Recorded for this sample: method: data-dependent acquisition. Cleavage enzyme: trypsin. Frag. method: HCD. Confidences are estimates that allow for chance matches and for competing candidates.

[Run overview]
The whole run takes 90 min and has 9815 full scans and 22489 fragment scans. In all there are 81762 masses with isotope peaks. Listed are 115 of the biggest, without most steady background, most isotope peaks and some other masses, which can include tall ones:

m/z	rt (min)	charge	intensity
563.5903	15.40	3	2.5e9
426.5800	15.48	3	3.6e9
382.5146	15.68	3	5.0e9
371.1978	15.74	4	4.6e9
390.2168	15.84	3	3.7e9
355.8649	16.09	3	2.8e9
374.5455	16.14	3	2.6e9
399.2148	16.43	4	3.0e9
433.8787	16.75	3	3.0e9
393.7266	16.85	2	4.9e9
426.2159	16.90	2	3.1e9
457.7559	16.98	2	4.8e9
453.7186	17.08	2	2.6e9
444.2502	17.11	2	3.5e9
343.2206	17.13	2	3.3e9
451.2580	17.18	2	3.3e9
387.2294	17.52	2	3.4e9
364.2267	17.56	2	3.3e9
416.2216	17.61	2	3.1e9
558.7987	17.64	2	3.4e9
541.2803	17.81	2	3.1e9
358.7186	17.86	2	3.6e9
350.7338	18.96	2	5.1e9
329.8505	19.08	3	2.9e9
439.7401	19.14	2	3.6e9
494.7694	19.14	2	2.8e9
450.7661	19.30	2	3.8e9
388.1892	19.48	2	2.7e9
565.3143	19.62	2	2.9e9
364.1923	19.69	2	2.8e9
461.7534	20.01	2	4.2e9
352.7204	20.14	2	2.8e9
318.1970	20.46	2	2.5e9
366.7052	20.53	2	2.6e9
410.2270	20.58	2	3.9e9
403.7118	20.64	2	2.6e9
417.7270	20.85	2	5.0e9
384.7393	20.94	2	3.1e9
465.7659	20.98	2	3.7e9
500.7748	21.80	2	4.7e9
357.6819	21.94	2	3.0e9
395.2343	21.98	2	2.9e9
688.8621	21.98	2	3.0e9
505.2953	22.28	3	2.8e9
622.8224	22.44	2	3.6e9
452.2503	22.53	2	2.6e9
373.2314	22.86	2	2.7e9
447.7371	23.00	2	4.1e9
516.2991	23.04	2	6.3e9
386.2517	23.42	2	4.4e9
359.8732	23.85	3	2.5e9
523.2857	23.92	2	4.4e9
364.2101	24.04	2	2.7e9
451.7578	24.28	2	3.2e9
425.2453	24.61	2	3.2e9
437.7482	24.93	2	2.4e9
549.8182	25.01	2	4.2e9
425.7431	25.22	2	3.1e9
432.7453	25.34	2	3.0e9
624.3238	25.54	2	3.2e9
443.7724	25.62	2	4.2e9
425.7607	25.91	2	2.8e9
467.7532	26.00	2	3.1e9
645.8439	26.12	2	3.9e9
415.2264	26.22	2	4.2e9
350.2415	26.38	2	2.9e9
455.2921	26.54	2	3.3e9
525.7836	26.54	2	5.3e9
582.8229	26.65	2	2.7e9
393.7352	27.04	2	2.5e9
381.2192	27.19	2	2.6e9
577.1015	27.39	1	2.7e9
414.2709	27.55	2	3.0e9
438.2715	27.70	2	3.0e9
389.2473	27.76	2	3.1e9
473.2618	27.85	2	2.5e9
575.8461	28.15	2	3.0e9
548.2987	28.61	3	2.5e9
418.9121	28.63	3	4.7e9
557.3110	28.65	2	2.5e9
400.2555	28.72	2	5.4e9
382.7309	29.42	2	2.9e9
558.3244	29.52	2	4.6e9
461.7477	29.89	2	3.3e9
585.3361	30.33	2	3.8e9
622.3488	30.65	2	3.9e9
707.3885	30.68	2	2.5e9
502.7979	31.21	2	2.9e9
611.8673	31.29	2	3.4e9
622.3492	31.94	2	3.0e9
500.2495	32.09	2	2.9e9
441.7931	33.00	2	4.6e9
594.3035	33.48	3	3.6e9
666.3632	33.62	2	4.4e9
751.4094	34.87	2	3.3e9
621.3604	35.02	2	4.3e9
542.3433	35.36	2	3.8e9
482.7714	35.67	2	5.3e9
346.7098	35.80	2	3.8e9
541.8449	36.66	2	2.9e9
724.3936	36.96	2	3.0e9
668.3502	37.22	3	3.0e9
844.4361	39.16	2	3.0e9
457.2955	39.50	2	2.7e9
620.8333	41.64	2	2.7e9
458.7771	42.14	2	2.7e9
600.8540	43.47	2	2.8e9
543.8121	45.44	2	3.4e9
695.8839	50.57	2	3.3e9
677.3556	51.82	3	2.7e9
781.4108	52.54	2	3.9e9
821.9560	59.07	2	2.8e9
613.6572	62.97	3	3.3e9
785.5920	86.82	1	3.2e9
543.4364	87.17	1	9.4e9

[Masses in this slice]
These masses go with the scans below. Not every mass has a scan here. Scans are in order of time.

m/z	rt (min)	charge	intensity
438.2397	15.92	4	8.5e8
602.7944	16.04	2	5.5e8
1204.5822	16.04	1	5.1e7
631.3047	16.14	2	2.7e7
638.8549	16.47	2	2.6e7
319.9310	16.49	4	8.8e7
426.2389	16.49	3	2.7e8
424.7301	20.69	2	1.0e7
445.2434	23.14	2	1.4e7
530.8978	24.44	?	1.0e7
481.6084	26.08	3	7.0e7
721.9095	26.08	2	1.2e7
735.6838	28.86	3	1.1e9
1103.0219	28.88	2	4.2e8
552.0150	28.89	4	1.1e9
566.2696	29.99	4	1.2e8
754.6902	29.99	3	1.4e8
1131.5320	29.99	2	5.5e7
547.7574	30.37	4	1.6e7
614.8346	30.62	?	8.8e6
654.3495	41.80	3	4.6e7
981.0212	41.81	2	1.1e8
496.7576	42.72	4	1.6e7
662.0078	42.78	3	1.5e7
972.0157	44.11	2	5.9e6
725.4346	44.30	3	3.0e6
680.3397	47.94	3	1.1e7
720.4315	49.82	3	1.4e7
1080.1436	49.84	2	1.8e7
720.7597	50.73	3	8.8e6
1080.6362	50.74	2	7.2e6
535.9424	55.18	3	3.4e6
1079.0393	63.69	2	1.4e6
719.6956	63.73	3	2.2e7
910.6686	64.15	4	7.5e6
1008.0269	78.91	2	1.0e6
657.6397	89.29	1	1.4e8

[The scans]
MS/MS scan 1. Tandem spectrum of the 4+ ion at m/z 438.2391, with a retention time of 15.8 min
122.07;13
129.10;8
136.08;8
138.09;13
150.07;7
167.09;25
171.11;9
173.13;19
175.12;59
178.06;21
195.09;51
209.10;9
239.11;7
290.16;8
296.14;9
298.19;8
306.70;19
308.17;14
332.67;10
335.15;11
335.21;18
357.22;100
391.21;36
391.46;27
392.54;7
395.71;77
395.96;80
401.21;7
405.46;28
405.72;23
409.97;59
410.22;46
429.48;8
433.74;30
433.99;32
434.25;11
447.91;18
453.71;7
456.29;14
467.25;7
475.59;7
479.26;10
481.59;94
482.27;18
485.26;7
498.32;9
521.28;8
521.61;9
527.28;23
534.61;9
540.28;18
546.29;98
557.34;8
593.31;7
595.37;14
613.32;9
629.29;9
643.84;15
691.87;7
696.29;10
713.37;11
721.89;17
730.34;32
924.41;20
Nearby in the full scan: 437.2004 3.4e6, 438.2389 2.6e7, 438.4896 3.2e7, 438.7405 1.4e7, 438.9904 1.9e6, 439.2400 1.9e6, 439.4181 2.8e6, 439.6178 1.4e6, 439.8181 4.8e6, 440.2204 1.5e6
What it could be: no confident match

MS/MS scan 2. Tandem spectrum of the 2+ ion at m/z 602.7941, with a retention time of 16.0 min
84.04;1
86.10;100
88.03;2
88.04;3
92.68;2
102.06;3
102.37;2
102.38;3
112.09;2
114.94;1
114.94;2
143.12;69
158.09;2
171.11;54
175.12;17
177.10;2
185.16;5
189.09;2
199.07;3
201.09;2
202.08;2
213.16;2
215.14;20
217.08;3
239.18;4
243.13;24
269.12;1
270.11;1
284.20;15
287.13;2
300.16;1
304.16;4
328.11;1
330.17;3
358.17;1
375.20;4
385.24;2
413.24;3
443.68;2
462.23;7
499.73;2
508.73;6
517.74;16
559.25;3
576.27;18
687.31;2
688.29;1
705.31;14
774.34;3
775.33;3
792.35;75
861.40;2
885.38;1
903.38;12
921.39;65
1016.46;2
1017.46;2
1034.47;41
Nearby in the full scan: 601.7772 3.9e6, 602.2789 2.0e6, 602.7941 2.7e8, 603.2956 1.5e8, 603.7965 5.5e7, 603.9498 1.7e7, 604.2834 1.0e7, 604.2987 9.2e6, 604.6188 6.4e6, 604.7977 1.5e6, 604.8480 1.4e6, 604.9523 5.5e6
What it could be: {"AVIESENSAER": 0.99}
Ion assignments: 84.04: E-H2O immonium; 86.10: L/I immonium; 102.06: E immonium; 112.09: R-NH3 immonium; 143.12: a2; 158.09: y1-NH3; 171.11: b2; 175.12: y1; 185.16: int VI-CO; 189.09: int ES-CO; 199.07: int ES-H2O; 201.09: int AE; 202.08: int NS; 213.16: int VI; 215.14: int IE-CO; 217.08: int ES; 243.13: int IE; 284.20: b3; 287.13: y2-NH3; 304.16: y2; 330.17: int IES; 358.17: y3-NH3; 375.20: y3; 385.24: a4; 413.24: b4; 462.23: y4; 508.73: y9-H2O++; 517.74: y9++; 559.25: y5-NH3; 576.27: y5; 687.31: y6-H2O; 688.29: y6-NH3; 705.31: y6; 774.34: y7-H2O; 775.33: y7-NH3; 792.35: y7; 903.38: y8-H2O; 921.39: y8; 1016.46: y9-H2O; 1017.46: y9-NH3; 1034.47: y9

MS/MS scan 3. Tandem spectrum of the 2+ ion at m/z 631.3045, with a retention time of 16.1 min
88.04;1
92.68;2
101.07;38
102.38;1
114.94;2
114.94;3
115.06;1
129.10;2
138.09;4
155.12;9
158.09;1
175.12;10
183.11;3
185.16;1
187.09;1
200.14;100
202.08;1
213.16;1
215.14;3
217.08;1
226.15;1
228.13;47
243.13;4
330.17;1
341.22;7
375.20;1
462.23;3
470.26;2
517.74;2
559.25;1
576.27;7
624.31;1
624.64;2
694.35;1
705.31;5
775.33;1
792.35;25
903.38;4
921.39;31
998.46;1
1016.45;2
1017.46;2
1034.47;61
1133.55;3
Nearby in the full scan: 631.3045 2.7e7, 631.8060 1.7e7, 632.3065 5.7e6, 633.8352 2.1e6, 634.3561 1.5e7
Against scan 2, the neutral mass is about 57.02 Da heavier. Recurring here: that scan's y3, y4, y5, y6, y7, y8, y9 and y9++. Moved by the same mass: scan 2's b2 to 228.13, b3 to 341.22, b4 to 470.26.
What it could be: {"[Carbamidomethyl]-AVIESENSAER": 0.85, "other": 0.15}
Ion assignments: 101.07: a1; 158.09: y1-NH3; 175.12: y1; 185.16: int VI-CO; 200.14: a2; 202.08: int NS; 213.16: int VI; 215.14: int IE-CO; 217.08: int ES; 228.13: b2; 243.13: int IE; 330.17: int IES; 341.22: b3; 375.20: y3; 462.23: y4; 470.26: b4; 517.74: y9++; 559.25: y5-NH3; 576.27: y5; 705.31: y6; 792.35: y7; 903.38: y8-H2O; 921.39: y8; 1016.45: y9-H2O; 1034.47: y9; 1133.55: y10

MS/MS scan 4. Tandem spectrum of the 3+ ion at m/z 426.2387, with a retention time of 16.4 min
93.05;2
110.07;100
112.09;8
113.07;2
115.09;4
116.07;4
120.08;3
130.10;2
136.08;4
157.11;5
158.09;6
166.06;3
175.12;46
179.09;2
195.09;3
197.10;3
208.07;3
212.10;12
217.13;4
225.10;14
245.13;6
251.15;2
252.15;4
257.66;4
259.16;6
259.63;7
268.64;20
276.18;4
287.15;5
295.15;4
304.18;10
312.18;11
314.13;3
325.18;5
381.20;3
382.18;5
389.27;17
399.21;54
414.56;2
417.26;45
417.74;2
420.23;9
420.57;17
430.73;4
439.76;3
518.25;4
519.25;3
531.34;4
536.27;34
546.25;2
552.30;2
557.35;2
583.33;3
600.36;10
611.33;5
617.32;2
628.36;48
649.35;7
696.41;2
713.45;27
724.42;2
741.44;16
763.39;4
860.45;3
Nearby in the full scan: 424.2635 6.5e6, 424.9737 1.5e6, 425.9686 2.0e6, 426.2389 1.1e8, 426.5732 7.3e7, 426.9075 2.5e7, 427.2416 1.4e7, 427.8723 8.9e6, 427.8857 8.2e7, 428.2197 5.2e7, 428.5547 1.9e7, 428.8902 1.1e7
What it could be: {"RFLPNLHSHR": 0.99}
Ion assignments: 110.07: H immonium; 112.09: R-NH3 immonium; 120.08: F immonium; 157.11: y1-H2O; 158.09: y1-NH3; 175.12: y1; 197.10: int HS-CO; 212.10: int PN; 225.10: int HS; 251.15: int LH; 257.66: b4++; 259.63: y4-H2O++; 268.64: y4++; 276.18: a2; 287.15: b2-NH3; 295.15: y2-NH3; 304.18: b2; 312.18: y2; 325.18: y5++; 381.20: y3-H2O; 382.18: y3-NH3; 389.27: a3; 399.21: y3; 417.26: b3; 420.23: parent-H2O+++; 420.57: parent-NH3+++; 430.73: y7++; 439.76: b7++; 518.25: y4-H2O; 519.25: y4-NH3; 536.27: y4; 600.36: a5; 611.33: b5-NH3; 628.36: b5; 649.35: y5; 713.45: a6; 724.42: b6-NH3; 741.44: b6; 763.39: y6; 860.45: y7

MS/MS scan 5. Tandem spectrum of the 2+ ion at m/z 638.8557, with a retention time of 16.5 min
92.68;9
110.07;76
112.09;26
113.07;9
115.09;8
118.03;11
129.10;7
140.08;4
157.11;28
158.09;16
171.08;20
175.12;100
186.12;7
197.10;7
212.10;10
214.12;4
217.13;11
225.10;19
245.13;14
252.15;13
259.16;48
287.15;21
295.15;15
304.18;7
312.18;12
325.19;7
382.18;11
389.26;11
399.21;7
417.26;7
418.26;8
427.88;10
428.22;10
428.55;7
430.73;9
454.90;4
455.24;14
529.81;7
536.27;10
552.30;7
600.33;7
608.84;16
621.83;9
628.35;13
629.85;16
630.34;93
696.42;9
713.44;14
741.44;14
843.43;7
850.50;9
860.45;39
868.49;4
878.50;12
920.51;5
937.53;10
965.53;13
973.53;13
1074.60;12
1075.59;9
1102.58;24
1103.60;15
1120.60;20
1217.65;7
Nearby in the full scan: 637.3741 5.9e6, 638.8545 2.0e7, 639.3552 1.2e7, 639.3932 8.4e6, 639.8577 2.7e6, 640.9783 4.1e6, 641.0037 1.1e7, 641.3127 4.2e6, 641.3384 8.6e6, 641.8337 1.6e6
The same neutral mass as scan 4, at another charge and at about the same time. Shared peaks include scan 4's b5, b6, y1, y2, y3, y4, y7 and y7++.
What it could be: {"RFLPNLHSHR": 0.99}
Ion assignments: 110.07: H immonium; 112.09: R-NH3 immonium; 157.11: y1-H2O; 158.09: y1-NH3; 175.12: y1; 197.10: int HS-CO; 212.10: int PN; 225.10: int HS; 287.15: b2-NH3; 295.15: y2-NH3; 304.18: b2; 312.18: y2; 325.19: int LPN; 382.18: y3-NH3; 389.26: a3; 399.21: y3; 417.26: b3; 430.73: y7++; 536.27: y4; 552.30: y9-NH3++; 628.35: b5; 629.85: parent-H2O++; 630.34: parent-NH3++; 713.44: a6; 741.44: b6; 843.43: y7-NH3; 860.45: y7; 878.50: b7; 965.53: b8; 973.53: y8; 1074.60: a9; 1102.58: b9; 1120.60: y9

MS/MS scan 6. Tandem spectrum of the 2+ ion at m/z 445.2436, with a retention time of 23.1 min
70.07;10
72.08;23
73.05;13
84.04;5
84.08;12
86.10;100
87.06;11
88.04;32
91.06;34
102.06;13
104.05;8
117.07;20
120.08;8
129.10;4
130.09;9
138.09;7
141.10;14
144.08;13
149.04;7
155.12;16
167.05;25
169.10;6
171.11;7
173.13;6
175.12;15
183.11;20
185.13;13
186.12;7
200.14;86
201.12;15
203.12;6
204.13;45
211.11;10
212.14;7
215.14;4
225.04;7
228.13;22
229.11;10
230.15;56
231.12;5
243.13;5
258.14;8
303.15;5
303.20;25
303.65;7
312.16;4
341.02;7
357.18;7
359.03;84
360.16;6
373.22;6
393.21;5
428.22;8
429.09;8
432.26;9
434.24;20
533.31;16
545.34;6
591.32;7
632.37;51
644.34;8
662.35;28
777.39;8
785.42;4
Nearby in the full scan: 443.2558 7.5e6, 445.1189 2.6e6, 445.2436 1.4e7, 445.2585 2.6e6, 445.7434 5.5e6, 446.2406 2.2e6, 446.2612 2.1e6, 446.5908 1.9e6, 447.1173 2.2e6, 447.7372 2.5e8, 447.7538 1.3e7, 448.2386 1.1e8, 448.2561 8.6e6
What it could be: unknown

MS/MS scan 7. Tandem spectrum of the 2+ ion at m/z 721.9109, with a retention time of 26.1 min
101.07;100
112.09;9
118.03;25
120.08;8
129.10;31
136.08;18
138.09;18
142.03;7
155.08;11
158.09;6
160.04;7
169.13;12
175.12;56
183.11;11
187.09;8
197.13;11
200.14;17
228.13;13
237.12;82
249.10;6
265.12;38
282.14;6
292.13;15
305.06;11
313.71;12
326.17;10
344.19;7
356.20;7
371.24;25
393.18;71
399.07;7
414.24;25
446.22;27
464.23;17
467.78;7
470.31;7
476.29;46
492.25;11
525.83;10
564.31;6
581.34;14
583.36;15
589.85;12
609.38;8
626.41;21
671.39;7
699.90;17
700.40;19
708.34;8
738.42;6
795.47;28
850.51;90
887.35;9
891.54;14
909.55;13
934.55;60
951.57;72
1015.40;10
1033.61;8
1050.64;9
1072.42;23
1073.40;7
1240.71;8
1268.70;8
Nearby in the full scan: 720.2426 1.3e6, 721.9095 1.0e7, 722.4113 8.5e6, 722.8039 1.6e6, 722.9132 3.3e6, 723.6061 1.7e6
What it could be: {"TYQVPVEVRPVR": 0.99}
Ion assignments: 101.07: Q immonium; 112.09: R-NH3 immonium; 136.08: Y immonium; 158.09: y1-NH3; 169.13: int VP-CO; 175.12: y1; 197.13: int VP; 200.14: int QV-CO; 228.13: int QV; 237.12: a2; 265.12: b2; 292.13: int YQ; 326.17: int PVE; 371.24: y3; 393.18: b3; 467.78: y8-NH3++; 476.29: y8++; 492.25: b4; 525.83: y9++; 581.34: y10-NH3++; 589.85: y10++; 609.38: y5-NH3; 626.41: y5; 671.39: y11++; 738.42: y6-NH3; 934.55: y8-NH3; 951.57: y8; 1033.61: y9-NH3; 1050.64: y9; 1240.71: a11; 1268.70: b11

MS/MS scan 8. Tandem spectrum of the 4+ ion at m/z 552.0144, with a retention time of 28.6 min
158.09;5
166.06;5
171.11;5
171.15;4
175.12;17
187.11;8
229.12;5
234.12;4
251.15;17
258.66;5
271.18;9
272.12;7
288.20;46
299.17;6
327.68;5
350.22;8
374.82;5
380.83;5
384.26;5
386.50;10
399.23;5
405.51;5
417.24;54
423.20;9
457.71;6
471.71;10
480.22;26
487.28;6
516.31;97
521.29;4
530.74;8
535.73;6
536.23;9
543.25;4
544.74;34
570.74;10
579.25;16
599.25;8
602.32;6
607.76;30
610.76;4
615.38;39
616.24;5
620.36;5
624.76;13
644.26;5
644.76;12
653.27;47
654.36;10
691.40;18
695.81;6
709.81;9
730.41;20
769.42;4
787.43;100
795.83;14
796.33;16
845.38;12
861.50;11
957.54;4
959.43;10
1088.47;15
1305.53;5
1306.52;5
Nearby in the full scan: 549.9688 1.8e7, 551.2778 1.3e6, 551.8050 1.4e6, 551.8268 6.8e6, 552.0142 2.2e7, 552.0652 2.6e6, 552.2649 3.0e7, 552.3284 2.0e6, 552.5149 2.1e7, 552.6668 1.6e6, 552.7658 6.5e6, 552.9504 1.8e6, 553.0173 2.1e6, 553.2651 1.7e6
What it could be: {"LHVHDENNEC[Carbamidomethyl]GIGDVVEIR": 0.99}
Ion assignments: 158.09: y1-NH3; 171.11: int GI; 175.12: y1; 229.12: int VE; 251.15: b2; 258.66: y4++; 271.18: y2-NH3; 272.12: int GDV; 288.20: y2; 350.22: b3; 399.23: y3-H2O; 417.24: y3; 423.20: b7++; 471.71: b8-NH3++; 480.22: b8++; 487.28: b4; 516.31: y4; 535.73: b9-H2O++; 536.23: b9-NH3++; 544.74: b9++; 615.38: y5; 616.24: b10-NH3++; 624.76: b10++; 644.26: b11-H2O++; 644.76: b11-NH3++; 653.27: b11++; 709.81: b12++; 730.41: y6; 769.42: y7-H2O; 787.43: y7; 795.83: b14++; 796.33: b14++ iso1; 845.38: b7; 957.54: y9; 959.43: b8; 1088.47: b9; 1305.53: b11; 1306.52: b11 iso1

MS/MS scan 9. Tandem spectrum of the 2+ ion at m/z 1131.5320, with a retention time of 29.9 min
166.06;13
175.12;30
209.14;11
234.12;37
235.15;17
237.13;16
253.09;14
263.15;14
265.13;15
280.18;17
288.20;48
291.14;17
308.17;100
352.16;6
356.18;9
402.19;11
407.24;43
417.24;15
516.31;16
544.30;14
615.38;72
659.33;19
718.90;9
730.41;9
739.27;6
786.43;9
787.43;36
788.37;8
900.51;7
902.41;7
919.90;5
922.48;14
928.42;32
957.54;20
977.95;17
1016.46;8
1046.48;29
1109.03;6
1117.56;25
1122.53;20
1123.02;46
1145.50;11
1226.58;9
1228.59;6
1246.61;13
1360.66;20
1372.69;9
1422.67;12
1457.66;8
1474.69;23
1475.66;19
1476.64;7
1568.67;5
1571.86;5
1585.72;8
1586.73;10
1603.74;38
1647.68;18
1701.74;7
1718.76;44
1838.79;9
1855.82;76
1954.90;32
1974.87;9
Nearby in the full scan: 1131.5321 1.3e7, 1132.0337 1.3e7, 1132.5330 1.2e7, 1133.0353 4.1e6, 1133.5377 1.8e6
Compared with scan 8, the neutral mass is about 57.02 Da heavier. The peaks in common include that scan's y1, y2, y3, y4, y5, y6, y7 and y9. Moved by the same mass: scan 8's b2 to 308.17, b3 to 407.24, b4 to 544.30, b7 to 902.41, b8 to 1016.46.
What it could be: {"[Carbamidomethyl]-LHVHDENNEC[Carbamidomethyl]GIGDVVEIR": 0.90}
Ion assignments: 175.12: y1; 209.14: int HV-CO; 237.13: int HV; 253.09: int HD; 280.18: a2; 288.20: y2; 308.17: b2; 352.16: int VHD; 407.24: b3; 417.24: y3; 516.31: y4; 544.30: b4; 615.38: y5; 659.33: b5; 730.41: y6; 787.43: y7; 788.37: b6; 900.51: y8; 902.41: b7; 919.90: y16-NH3++; 928.42: y16++; 957.54: y9; 977.95: y17++; 1016.46: b8; 1046.48: y18++; 1117.56: y10; 1122.53: parent-H2O++; 1123.02: parent-NH3++; 1145.50: b9; 1228.59: y11-H2O; 1246.61: y11; 1360.66: y12; 1457.66: y13-NH3; 1474.69: y13; 1585.72: y14-H2O; 1586.73: y14-H2O iso1; 1603.74: y14; 1647.68: b14; 1701.74: y15-NH3; 1718.76: y15; 1838.79: y16-NH3; 1855.82: y16; 1954.90: y17; 1974.87: b17

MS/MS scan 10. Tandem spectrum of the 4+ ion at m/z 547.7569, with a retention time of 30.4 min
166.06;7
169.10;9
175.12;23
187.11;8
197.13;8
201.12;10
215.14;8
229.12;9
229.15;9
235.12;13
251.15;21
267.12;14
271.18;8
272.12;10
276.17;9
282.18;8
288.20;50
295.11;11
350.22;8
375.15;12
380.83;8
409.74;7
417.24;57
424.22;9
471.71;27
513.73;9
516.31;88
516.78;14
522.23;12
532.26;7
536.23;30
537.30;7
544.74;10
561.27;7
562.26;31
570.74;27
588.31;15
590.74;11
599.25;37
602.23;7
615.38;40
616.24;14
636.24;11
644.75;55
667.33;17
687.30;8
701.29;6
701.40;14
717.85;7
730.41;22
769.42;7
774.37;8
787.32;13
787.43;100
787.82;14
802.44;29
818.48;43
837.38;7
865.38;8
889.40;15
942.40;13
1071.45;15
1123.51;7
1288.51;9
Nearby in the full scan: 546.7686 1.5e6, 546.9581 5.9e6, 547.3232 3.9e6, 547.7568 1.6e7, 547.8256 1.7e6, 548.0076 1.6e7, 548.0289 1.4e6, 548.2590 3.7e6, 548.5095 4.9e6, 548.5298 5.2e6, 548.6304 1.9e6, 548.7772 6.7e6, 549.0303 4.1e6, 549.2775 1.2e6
What it could be: {"LHVHDENN[Ammonia-loss]EC[Carbamidomethyl]GIGDVVEIR": 0.35, "LHVHDEN[Ammonia-loss]NEC[Carbamidomethyl]GIGDVVEIR": 0.35, "other": 0.30}
Ion assignments (top candidate): 175.12: y1; 201.12: int VE-CO; 229.12: int VE; 251.15: b2; 271.18: y2-NH3; 272.12: int GDV; 288.20: y2; 350.22: b3; 417.24: y3; 471.71: b8++; 516.31: y4; 536.23: b9++; 615.38: y5; 616.24: b10++; 636.24: b11-NH3++; 644.75: b11++; 730.41: y6; 769.42: y7-H2O; 787.32: b14++; 787.43: y7; 787.82: b14++ iso1; 942.40: b8; 1071.45: b9; 1288.51: b11

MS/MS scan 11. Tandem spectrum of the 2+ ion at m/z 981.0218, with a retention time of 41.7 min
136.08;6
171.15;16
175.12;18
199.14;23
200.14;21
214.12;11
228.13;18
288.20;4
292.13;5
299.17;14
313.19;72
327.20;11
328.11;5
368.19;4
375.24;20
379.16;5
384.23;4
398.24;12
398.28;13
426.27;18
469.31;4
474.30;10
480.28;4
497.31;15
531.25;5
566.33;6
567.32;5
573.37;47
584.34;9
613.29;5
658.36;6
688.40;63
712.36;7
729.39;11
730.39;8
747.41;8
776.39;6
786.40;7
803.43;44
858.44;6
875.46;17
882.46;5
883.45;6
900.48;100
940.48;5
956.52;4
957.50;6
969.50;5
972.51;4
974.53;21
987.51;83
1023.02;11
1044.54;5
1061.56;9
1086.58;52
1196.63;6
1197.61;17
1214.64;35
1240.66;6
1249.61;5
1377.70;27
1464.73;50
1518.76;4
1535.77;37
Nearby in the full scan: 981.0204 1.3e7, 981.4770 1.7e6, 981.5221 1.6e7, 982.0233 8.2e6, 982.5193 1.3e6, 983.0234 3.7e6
What it could be: {"VVNIASYQVSPN[Deamidated]DVVSIR": 0.98}
Ion assignments: 136.08: Y immonium; 171.15: a2; 175.12: y1; 199.14: b2; 200.14: int NI-CO; 214.12: int VN; 228.13: int NI; 288.20: y2; 292.13: int YQ; 299.17: int NIA; 313.19: b3; 327.20: int VNI; 328.11: int PN[Deamidated]D; 375.24: y3; 379.16: int SYQ; 398.24: int VNIA; 398.28: a4; 426.27: b4; 469.31: a5; 474.30: y4; 480.28: b5-NH3; 497.31: b5; 566.33: b6-H2O; 573.37: y5; 584.34: b6; 688.40: y6; 729.39: b7-H2O; 747.41: b7; 786.40: y7-NH3; 803.43: y7; 858.44: b8-NH3; 875.46: b8; 882.46: y8-H2O; 883.45: y8-NH3; 900.48: y8; 956.52: b9-H2O; 957.50: b9-NH3; 969.50: y9-H2O; 972.51: parent-NH3++; 974.53: b9; 987.51: y9; 1044.54: b10-NH3; 1061.56: b10; 1086.58: y10; 1196.63: y11-H2O; 1197.61: y11-NH3; 1214.64: y11; 1377.70: y12; 1464.73: y13; 1535.77: y14

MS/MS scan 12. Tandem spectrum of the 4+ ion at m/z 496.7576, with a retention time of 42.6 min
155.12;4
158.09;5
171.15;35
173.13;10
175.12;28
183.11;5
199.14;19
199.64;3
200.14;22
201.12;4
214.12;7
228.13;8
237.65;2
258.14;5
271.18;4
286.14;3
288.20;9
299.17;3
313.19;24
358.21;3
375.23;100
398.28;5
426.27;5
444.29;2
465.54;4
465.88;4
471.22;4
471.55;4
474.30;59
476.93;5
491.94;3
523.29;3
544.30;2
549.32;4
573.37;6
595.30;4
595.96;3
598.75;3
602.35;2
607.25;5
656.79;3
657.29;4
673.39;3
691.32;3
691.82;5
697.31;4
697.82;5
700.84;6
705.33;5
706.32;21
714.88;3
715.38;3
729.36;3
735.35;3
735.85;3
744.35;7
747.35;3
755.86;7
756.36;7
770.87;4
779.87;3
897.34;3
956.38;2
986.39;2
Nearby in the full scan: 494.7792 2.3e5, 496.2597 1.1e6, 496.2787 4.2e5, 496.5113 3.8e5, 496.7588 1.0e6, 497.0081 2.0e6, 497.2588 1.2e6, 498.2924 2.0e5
Relative to scan 11, this peptide measures about 22.97 Da heavier. Recurring here: scan 11's b2, b3, b4, y1, y2, y3, y4 and y5.
What it could be: {"VVNIASYQVSPNDVVSIR and an aluminium ion in place of three protons (+23.958 Da), position not fixed by the fragments": 0.90}
Ion assignments: 158.09: y1-NH3; 171.15: a2; 173.13: int SI-CO; 175.12: y1; 183.11: int SI-H2O; 199.14: b2; 200.14: int NI-CO; 201.12: int SI; 214.12: int VN; 228.13: int NI; 237.65: y4++; 271.18: y2-NH3; 288.20: y2; 299.17: int NIA; 313.19: b3; 358.21: y3-NH3; 375.23: y3; 398.28: a4; 426.27: b4; 474.30: y4; 573.37: y5; 700.84: y12++; 735.35: y13-H2O++; 735.85: y13-H2O++ iso1; 744.35: y13++; 770.87: y14-H2O++; 779.87: y14++

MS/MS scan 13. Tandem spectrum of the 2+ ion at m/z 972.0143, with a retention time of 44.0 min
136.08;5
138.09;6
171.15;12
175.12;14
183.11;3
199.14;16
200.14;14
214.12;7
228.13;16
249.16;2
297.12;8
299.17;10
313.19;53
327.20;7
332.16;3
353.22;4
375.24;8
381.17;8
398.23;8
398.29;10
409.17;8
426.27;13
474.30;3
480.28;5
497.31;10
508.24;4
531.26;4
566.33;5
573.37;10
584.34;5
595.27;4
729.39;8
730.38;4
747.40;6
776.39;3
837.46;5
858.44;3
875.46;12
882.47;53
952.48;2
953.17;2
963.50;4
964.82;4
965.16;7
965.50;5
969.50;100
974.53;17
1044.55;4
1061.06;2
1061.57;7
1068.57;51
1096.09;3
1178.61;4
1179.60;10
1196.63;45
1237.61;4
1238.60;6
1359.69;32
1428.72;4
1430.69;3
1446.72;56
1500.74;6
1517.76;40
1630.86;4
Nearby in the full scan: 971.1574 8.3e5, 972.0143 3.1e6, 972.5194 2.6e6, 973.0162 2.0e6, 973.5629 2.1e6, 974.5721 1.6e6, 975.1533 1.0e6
Relative to scan 11, the neutral mass is about 18.01 Da lighter. Recurring here: scan 11's b7, b8, b9, b10, y1, y3, y4 and y5. Moved by the same mass: scan 11's y8 to 882.47, y9 to 969.50, y10 to 1068.57, y11 to 1196.63, y12 to 1359.69.
What it could be: {"VVNIASYQVSPN[Ammonia-loss]DVVSIR": 0.70, "other": 0.30}
Ion assignments: 136.08: Y immonium; 171.15: a2; 175.12: y1; 199.14: b2; 200.14: int NI-CO; 214.12: int VN; 228.13: int NI; 299.17: int NIA; 313.19: b3; 327.20: int VNI; 375.24: y3; 409.17: int PN[Ammonia-loss]DV; 426.27: b4; 474.30: y4; 480.28: b5-NH3; 497.31: b5; 508.24: int PN[Ammonia-loss]DVV; 566.33: b6-H2O; 573.37: y5; 584.34: b6; 595.27: int PN[Ammonia-loss]DVVS; 729.39: b7-H2O; 730.38: b7-NH3; 747.40: b7; 858.44: b8-NH3; 875.46: b8; 882.47: y8; 963.50: parent-NH3++; 969.50: y9; 974.53: b9; 1061.57: b10; 1068.57: y10; 1178.61: y11-H2O; 1179.60: y11-NH3; 1196.63: y11; 1238.60: b12-NH3; 1359.69: y12; 1428.72: y13-H2O; 1446.72: y13; 1500.74: y14-NH3; 1517.76: y14; 1630.86: y15

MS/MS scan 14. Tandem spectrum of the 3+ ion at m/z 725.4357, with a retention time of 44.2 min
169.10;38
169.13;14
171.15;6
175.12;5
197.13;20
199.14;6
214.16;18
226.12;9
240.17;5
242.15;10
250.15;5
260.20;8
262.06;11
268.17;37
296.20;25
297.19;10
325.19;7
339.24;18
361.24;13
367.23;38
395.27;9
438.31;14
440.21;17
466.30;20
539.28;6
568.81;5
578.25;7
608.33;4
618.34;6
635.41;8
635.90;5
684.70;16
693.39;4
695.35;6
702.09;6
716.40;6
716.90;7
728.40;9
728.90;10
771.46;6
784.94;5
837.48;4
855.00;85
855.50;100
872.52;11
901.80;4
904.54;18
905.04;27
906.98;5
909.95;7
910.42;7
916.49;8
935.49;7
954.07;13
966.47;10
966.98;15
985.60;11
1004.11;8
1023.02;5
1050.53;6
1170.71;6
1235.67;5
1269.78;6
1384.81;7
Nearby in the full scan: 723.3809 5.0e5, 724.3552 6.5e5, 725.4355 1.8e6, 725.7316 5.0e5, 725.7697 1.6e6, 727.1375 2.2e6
What it could be: {"APVVVPAGVDVK[Carbamidomethyl]INGQVITIK": 0.90}
Ion assignments: 169.10: b2; 169.13: int PV-CO; 171.15: int VV-CO; 197.13: int PV; 199.14: int VV; 226.12: int PAG; 240.17: a3; 250.15: b3-H2O; 260.20: y2; 268.17: b3; 296.20: int PVV; 325.19: int VPAG; 339.24: a4; 361.24: y3; 367.23: b4; 395.27: int PVVV; 438.31: a5; 440.21: int PAGVD; 466.30: b5; 539.28: int PAGVDV; 855.00: y16++; 855.50: y16++ iso1; 872.52: y8; 904.54: y17++; 905.04: y17++ iso1; 954.07: y18++; 985.60: y9; 1170.71: y10; 1384.81: y12

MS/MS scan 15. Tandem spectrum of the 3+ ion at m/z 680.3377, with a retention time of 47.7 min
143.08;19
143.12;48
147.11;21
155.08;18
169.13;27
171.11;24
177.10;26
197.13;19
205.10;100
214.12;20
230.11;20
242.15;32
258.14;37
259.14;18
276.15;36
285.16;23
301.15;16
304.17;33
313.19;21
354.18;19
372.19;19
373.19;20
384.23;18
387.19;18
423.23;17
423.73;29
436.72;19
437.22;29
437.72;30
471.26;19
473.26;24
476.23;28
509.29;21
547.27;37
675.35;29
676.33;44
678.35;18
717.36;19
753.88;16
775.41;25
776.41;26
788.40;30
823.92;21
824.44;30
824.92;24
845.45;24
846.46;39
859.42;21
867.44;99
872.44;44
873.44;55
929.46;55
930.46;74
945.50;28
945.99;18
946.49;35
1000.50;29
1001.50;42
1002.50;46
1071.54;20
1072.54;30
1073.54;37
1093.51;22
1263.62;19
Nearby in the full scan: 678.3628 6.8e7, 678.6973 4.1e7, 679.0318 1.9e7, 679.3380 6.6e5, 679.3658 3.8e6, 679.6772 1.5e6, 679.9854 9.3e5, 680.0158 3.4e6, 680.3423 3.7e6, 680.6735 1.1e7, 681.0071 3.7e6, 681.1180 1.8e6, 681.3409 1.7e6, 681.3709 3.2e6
What it could be: no reliable match

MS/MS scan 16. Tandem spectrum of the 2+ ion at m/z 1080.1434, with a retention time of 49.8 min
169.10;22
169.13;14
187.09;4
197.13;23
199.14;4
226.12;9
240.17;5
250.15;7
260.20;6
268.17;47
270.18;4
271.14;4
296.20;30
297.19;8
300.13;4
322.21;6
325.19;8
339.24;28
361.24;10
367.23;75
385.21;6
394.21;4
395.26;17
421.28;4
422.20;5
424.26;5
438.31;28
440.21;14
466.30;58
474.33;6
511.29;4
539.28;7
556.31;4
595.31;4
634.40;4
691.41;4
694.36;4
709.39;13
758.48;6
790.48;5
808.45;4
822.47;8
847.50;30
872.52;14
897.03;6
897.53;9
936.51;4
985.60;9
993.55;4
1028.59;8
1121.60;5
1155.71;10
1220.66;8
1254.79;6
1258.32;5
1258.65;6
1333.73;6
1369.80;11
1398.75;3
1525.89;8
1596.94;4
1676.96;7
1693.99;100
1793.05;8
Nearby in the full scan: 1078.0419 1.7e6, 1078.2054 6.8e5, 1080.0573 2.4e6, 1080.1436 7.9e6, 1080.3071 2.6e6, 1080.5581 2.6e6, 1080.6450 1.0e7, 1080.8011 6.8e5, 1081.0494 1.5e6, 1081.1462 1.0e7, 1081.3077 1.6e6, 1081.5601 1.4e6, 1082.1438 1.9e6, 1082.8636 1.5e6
Compared with scan 14, the neutral mass is about 15.01 Da lighter. Recurring here: that scan's b2, b3, b4, b5, y2, y3, y8 and y9. Shifted by that mass, divided by the ion's charge: scan 14's y10 to 1155.71, y12 to 1369.80, y16++ to 847.50, y17++ to 897.03.
What it could be: {"APVVVPAGVDVK[Acetyl]INGQVITIK": 0.90}
Ion assignments: 169.10: b2; 169.13: int PV-CO; 197.13: int PV; 199.14: int VV; 226.12: int PAG; 240.17: a3; 250.15: b3-H2O; 260.20: y2; 268.17: b3; 270.18: int VK[Acetyl]; 296.20: int PVV; 300.13: int NGQ; 325.19: int VPAG; 339.24: a4; 361.24: y3; 367.23: b4; 385.21: int DVK[Acetyl]; 395.26: int PVVV; 438.31: a5; 440.21: int PAGVD; 466.30: b5; 474.33: y4; 539.28: int PAGVDV; 634.40: b7; 691.41: b8; 758.48: y7; 790.48: b9; 847.50: y16++; 872.52: y8; 897.03: y17++; 897.53: y17++ iso1; 985.60: y9; 1155.71: y10; 1254.79: y11; 1369.80: y12; 1525.89: y14; 1596.94: y15; 1676.96: y16-NH3; 1693.99: y16; 1793.05: y17

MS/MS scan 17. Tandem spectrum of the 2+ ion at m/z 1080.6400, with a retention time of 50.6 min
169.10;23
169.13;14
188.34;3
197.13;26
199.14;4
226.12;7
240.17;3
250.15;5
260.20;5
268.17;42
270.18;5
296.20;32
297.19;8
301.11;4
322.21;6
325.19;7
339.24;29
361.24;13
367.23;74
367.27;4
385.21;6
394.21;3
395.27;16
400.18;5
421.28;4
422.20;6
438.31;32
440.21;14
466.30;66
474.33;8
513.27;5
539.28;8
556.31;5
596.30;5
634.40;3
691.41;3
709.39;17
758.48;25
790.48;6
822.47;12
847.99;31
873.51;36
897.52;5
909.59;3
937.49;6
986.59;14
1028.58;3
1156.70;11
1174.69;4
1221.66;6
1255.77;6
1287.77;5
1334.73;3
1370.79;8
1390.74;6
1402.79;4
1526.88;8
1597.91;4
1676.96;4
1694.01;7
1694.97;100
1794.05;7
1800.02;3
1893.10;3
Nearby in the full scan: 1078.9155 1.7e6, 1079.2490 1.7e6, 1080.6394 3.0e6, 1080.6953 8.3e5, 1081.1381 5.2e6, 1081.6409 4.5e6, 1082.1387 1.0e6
Compared with scan 14, the neutral mass is about 14.02 Da lighter. Shared peaks include scan 14's b2, b3, b4, b5, y2 and y3. Shifted by that mass, divided by the ion's charge: that scan's y10 to 1156.70, y12 to 1370.79, y16++ to 847.99, y17++ to 897.52.
What it could be: {"APVVVPAGVDVK[Carbamyl]INGQVITIK": 0.85, "other": 0.15}
Ion assignments: 169.10: b2; 169.13: int PV-CO; 197.13: int PV; 199.14: int VV; 226.12: int PAG; 240.17: a3; 250.15: b3-H2O; 260.20: y2; 268.17: b3; 296.20: int PVV; 325.19: int VPAG; 339.24: a4; 361.24: y3; 367.23: b4; 395.27: int PVVV; 438.31: a5; 440.21: int PAGVD; 466.30: b5; 474.33: y4; 539.28: int PAGVDV; 634.40: b7; 691.41: b8; 758.48: y7; 790.48: b9; 847.99: y16++; 897.52: y17++; 986.59: b11-H2O; 1156.70: y10; 1255.77: y11; 1370.79: y12; 1402.79: b14; 1526.88: y14; 1597.91: y15; 1676.96: y16-H2O; 1694.97: y16; 1794.05: y17; 1800.02: b18; 1893.10: y18

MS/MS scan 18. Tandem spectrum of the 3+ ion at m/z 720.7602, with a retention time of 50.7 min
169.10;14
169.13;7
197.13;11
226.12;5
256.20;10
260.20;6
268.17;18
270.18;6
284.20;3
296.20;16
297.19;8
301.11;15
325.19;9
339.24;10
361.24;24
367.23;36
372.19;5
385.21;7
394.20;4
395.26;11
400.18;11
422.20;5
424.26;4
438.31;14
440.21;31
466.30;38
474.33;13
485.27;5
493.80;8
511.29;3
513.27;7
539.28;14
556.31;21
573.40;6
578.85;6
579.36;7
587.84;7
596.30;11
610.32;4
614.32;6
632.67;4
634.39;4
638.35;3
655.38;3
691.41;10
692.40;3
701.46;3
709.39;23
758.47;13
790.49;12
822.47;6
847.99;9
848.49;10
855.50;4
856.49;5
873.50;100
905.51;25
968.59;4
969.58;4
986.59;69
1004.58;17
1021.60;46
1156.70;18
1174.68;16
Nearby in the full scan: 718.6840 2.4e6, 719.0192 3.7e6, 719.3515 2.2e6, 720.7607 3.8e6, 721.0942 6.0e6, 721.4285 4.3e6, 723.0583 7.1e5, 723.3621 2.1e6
The same neutral mass as scan 17, at another charge and at about the same time. Shared peaks include scan 17's b8, b9, y2, y3, y4, y7, y10 and y16++.
What it could be: {"APVVVPAGVDVK[Carbamyl]INGQVITIK": 0.90}
Ion assignments: 169.10: b2; 226.12: int PAG; 260.20: y2; 268.17: b3; 296.20: int PVV; 325.19: int VPAG; 339.24: a4; 361.24: y3; 367.23: b4; 395.26: int PVVV; 438.31: a5; 440.21: int PAGVD; 466.30: b5; 474.33: y4; 485.27: int VDVK[Carbamyl]; 539.28: int PAGVDV; 573.40: y5; 578.85: y10++; 579.36: y10++ iso1; 634.39: b7; 691.41: b8; 701.46: y6; 758.47: y7; 790.49: b9; 847.99: y16++; 848.49: y16++ iso1; 855.50: y8-NH3; 905.51: b10; 968.59: y9-NH3; 1004.58: b11; 1156.70: y10

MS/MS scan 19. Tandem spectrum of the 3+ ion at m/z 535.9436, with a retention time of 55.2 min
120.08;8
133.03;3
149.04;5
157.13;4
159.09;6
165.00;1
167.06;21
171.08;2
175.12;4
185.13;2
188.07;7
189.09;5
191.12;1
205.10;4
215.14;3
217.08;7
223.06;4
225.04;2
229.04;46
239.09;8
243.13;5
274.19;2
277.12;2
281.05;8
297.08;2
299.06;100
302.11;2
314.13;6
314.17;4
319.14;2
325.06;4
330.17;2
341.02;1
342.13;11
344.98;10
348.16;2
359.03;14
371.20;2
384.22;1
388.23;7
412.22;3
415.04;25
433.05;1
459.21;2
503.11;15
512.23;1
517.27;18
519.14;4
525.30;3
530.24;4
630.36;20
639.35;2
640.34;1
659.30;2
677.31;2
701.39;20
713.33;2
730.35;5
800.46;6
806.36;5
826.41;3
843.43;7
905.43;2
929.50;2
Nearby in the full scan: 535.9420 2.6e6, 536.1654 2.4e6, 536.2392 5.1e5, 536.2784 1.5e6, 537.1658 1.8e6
What it could be: {"SELEAFEVALENVR": 0.99}
Ion assignments: 120.08: F immonium; 175.12: y1; 189.09: a2; 217.08: b2; 274.19: y2; 314.17: int LEA; 330.17: b3; 348.16: int EAF; 371.20: y3-NH3; 388.23: y3; 459.21: b4; 512.23: b5-H2O; 517.27: y4; 530.24: b5; 630.36: y5; 659.30: b6-H2O; 677.31: b6; 701.39: y6; 800.46: y7; 806.36: b7; 905.43: b8; 929.50: y8

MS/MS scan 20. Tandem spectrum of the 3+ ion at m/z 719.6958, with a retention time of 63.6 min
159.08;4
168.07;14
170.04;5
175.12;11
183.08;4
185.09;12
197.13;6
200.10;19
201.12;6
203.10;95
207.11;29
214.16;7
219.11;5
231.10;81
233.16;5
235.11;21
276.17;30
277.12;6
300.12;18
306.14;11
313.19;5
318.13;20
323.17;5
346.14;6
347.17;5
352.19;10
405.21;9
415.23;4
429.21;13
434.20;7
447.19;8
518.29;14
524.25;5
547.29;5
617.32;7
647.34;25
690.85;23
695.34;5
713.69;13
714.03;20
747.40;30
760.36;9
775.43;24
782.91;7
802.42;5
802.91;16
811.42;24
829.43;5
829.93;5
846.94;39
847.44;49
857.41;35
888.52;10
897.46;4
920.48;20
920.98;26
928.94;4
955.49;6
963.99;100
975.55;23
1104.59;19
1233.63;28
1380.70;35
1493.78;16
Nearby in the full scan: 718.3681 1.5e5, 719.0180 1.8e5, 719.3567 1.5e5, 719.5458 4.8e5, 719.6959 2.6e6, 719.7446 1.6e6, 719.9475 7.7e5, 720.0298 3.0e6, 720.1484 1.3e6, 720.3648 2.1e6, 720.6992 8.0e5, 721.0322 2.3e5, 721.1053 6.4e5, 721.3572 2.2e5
What it could be: {"TESFAQLFEESLKEIETR": 0.99}
Ion assignments: 175.12: y1; 200.10: int AQ; 201.12: int SL; 203.10: a2; 207.11: int SF-CO; 219.11: int FA; 231.10: b2; 235.11: int SF; 276.17: y2; 277.12: int FE; 300.12: b3-H2O; 306.14: int SFA; 313.19: int AQL; 318.13: b3; 347.17: int FAQ; 405.21: y3; 434.20: int SFAQ; 447.19: b4-H2O; 518.29: y4; 617.32: y10++; 647.34: y5; 690.85: y11++; 713.69: parent-H2O+++; 714.03: parent-NH3+++; 747.40: y12++; 775.43: y6; 802.42: y13-H2O++; 802.91: y13-NH3++; 811.42: y13++; 846.94: y14++; 847.44: y14++ iso1; 888.52: y7; 920.48: y15++; 920.98: y15++ iso1; 955.49: y16-NH3++; 963.99: y16++; 975.55: y8; 1104.59: y9; 1233.63: y10; 1380.70: y11; 1493.78: y12

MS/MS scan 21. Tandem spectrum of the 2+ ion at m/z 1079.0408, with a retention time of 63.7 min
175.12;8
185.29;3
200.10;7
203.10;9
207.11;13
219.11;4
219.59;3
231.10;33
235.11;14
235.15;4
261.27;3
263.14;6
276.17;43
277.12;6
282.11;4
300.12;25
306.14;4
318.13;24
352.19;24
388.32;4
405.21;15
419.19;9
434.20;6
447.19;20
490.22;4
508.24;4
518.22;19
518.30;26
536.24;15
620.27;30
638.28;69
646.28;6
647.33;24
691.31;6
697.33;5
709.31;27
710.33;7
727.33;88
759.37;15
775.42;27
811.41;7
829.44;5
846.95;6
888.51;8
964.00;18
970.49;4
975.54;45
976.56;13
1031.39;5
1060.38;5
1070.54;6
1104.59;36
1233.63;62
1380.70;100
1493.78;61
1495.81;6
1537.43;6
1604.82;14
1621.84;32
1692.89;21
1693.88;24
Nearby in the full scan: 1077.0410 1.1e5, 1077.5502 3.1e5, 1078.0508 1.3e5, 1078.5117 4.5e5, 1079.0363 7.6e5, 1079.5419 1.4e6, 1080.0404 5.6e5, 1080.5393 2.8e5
Same neutral mass as scan 20, at another charge and at about the same time. Recurring here: scan 20's y8, y9, y10, y11, y12, y13++, y14++ and y16++.
What it could be: {"TESFAQLFEESLKEIETR": 0.99}
Ion assignments: 175.12: y1; 200.10: int AQ; 203.10: a2; 207.11: int SF-CO; 219.11: int FA; 231.10: b2; 235.11: int SF; 276.17: y2; 277.12: int FE; 300.12: b3-H2O; 306.14: int SFA; 318.13: b3; 405.21: y3; 434.20: int SFAQ; 447.19: b4-H2O; 518.22: b5-H2O; 518.30: y4; 536.24: b5; 646.28: b6-H2O; 647.33: y5; 759.37: b7-H2O; 775.42: y6; 811.41: y13++; 846.95: y14++; 888.51: y7; 964.00: y16++; 975.54: y8; 1070.54: parent-NH3++; 1104.59: y9; 1233.63: y10; 1380.70: y11; 1493.78: y12; 1604.82: y13-NH3; 1621.84: y13; 1692.89: y14; 1693.88: y14 iso1

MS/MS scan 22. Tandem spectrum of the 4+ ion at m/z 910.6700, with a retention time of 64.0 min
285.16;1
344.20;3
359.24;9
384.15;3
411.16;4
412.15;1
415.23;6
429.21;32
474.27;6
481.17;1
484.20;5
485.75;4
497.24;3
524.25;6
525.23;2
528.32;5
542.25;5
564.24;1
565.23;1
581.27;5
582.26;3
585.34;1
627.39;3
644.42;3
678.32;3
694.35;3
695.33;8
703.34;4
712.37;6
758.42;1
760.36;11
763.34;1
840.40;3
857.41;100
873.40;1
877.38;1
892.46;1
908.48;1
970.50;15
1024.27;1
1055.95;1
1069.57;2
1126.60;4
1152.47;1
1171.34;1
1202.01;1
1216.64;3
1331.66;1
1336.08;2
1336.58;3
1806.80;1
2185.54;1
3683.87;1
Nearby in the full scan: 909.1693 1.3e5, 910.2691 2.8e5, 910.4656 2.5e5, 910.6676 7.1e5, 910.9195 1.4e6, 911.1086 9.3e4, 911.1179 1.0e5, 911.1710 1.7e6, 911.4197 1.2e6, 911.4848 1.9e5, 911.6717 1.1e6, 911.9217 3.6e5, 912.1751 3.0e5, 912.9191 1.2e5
What it could be: no reliable match

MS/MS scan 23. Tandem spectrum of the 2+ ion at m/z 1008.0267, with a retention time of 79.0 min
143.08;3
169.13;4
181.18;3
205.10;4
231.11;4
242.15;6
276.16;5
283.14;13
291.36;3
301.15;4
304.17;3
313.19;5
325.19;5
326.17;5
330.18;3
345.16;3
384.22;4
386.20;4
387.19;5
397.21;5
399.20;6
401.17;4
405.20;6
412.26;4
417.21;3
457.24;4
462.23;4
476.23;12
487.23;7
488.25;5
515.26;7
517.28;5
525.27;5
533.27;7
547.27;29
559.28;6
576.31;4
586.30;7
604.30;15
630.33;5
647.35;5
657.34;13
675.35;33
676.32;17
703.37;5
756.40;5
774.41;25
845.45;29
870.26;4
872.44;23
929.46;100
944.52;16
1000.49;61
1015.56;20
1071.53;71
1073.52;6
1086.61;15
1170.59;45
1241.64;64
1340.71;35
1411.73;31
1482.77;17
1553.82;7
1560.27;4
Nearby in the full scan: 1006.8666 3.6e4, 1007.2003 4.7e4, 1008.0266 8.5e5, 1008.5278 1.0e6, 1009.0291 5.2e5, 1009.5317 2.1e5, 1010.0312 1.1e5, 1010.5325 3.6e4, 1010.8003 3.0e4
What it could be: {"FGVSAAAAVAVAAGPVEAAEEK": 0.99}
Ion assignments: 143.08: int AA; 205.10: b2; 242.15: int AAV; 276.16: y2; 301.15: int SAAA; 304.17: b3; 313.19: int AAAV; 325.19: int AGPV; 326.17: int PVE; 387.19: y3-H2O; 397.21: int PVEA; 401.17: int EAAE; 405.20: y3; 462.23: b5; 476.23: y4; 515.26: b6-H2O; 533.27: b6; 547.27: y5; 576.31: a7; 586.30: b7-H2O; 604.30: b7; 647.35: a8; 657.34: b8-H2O; 675.35: b8; 676.32: y6; 756.40: b9-H2O; 774.41: b9; 845.45: b10; 872.44: y8; 929.46: y9; 944.52: b11; 1000.49: y10; 1015.56: b12; 1071.53: y11; 1086.61: b13; 1170.59: y12; 1241.64: y13; 1340.71: y14; 1411.73: y15; 1482.77: y16; 1553.82: y17

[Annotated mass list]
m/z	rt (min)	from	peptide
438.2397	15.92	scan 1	no label
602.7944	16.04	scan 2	AVIESENSAER
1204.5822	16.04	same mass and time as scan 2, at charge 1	AVIESENSAER
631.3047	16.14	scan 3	[Carbamidomethyl]-AVIESENSAER
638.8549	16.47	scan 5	RFLPNLHSHR
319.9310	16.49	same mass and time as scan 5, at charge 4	RFLPNLHSHR
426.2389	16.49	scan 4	RFLPNLHSHR
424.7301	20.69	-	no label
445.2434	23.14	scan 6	no label
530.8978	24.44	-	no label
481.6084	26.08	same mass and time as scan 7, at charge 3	TYQVPVEVRPVR
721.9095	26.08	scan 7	TYQVPVEVRPVR
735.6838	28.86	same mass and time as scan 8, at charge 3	LHVHDENNEC[Carbamidomethyl]GIGDVVEIR
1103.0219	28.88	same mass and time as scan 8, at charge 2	LHVHDENNEC[Carbamidomethyl]GIGDVVEIR
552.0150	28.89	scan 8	LHVHDENNEC[Carbamidomethyl]GIGDVVEIR
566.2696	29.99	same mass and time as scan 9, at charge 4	[Carbamidomethyl]-LHVHDENNEC[Carbamidomethyl]GIGDVVEIR
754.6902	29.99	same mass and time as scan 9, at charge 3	[Carbamidomethyl]-LHVHDENNEC[Carbamidomethyl]GIGDVVEIR
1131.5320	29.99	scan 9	[Carbamidomethyl]-LHVHDENNEC[Carbamidomethyl]GIGDVVEIR
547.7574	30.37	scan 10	LHVHDENN[Ammonia-loss]EC[Carbamidomethyl]GIGDVVEIR (only a guess)
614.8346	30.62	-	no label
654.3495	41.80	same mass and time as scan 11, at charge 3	VVNIASYQVSPN[Deamidated]DVVSIR
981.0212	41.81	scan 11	VVNIASYQVSPN[Deamidated]DVVSIR
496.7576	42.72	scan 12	VVNIASYQVSPNDVVSIR, carrying an aluminium ion in place of three protons (+23.958 Da) at an undetermined site
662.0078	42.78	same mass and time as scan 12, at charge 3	VVNIASYQVSPNDVVSIR, carrying an aluminium ion in place of three protons (+23.958 Da) at an undetermined site
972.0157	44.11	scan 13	VVNIASYQVSPN[Ammonia-loss]DVVSIR (uncertain)
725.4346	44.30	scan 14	APVVVPAGVDVK[Carbamidomethyl]INGQVITIK
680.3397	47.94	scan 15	no label
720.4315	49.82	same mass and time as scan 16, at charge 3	APVVVPAGVDVK[Acetyl]INGQVITIK
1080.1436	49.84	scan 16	APVVVPAGVDVK[Acetyl]INGQVITIK
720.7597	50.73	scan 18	APVVVPAGVDVK[Carbamyl]INGQVITIK
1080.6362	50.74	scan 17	APVVVPAGVDVK[Carbamyl]INGQVITIK
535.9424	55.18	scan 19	SELEAFEVALENVR
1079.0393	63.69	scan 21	TESFAQLFEESLKEIETR
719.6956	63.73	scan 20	TESFAQLFEESLKEIETR
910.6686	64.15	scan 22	no label
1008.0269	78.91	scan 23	FGVSAAAAVAVAAGPVEAAEEK
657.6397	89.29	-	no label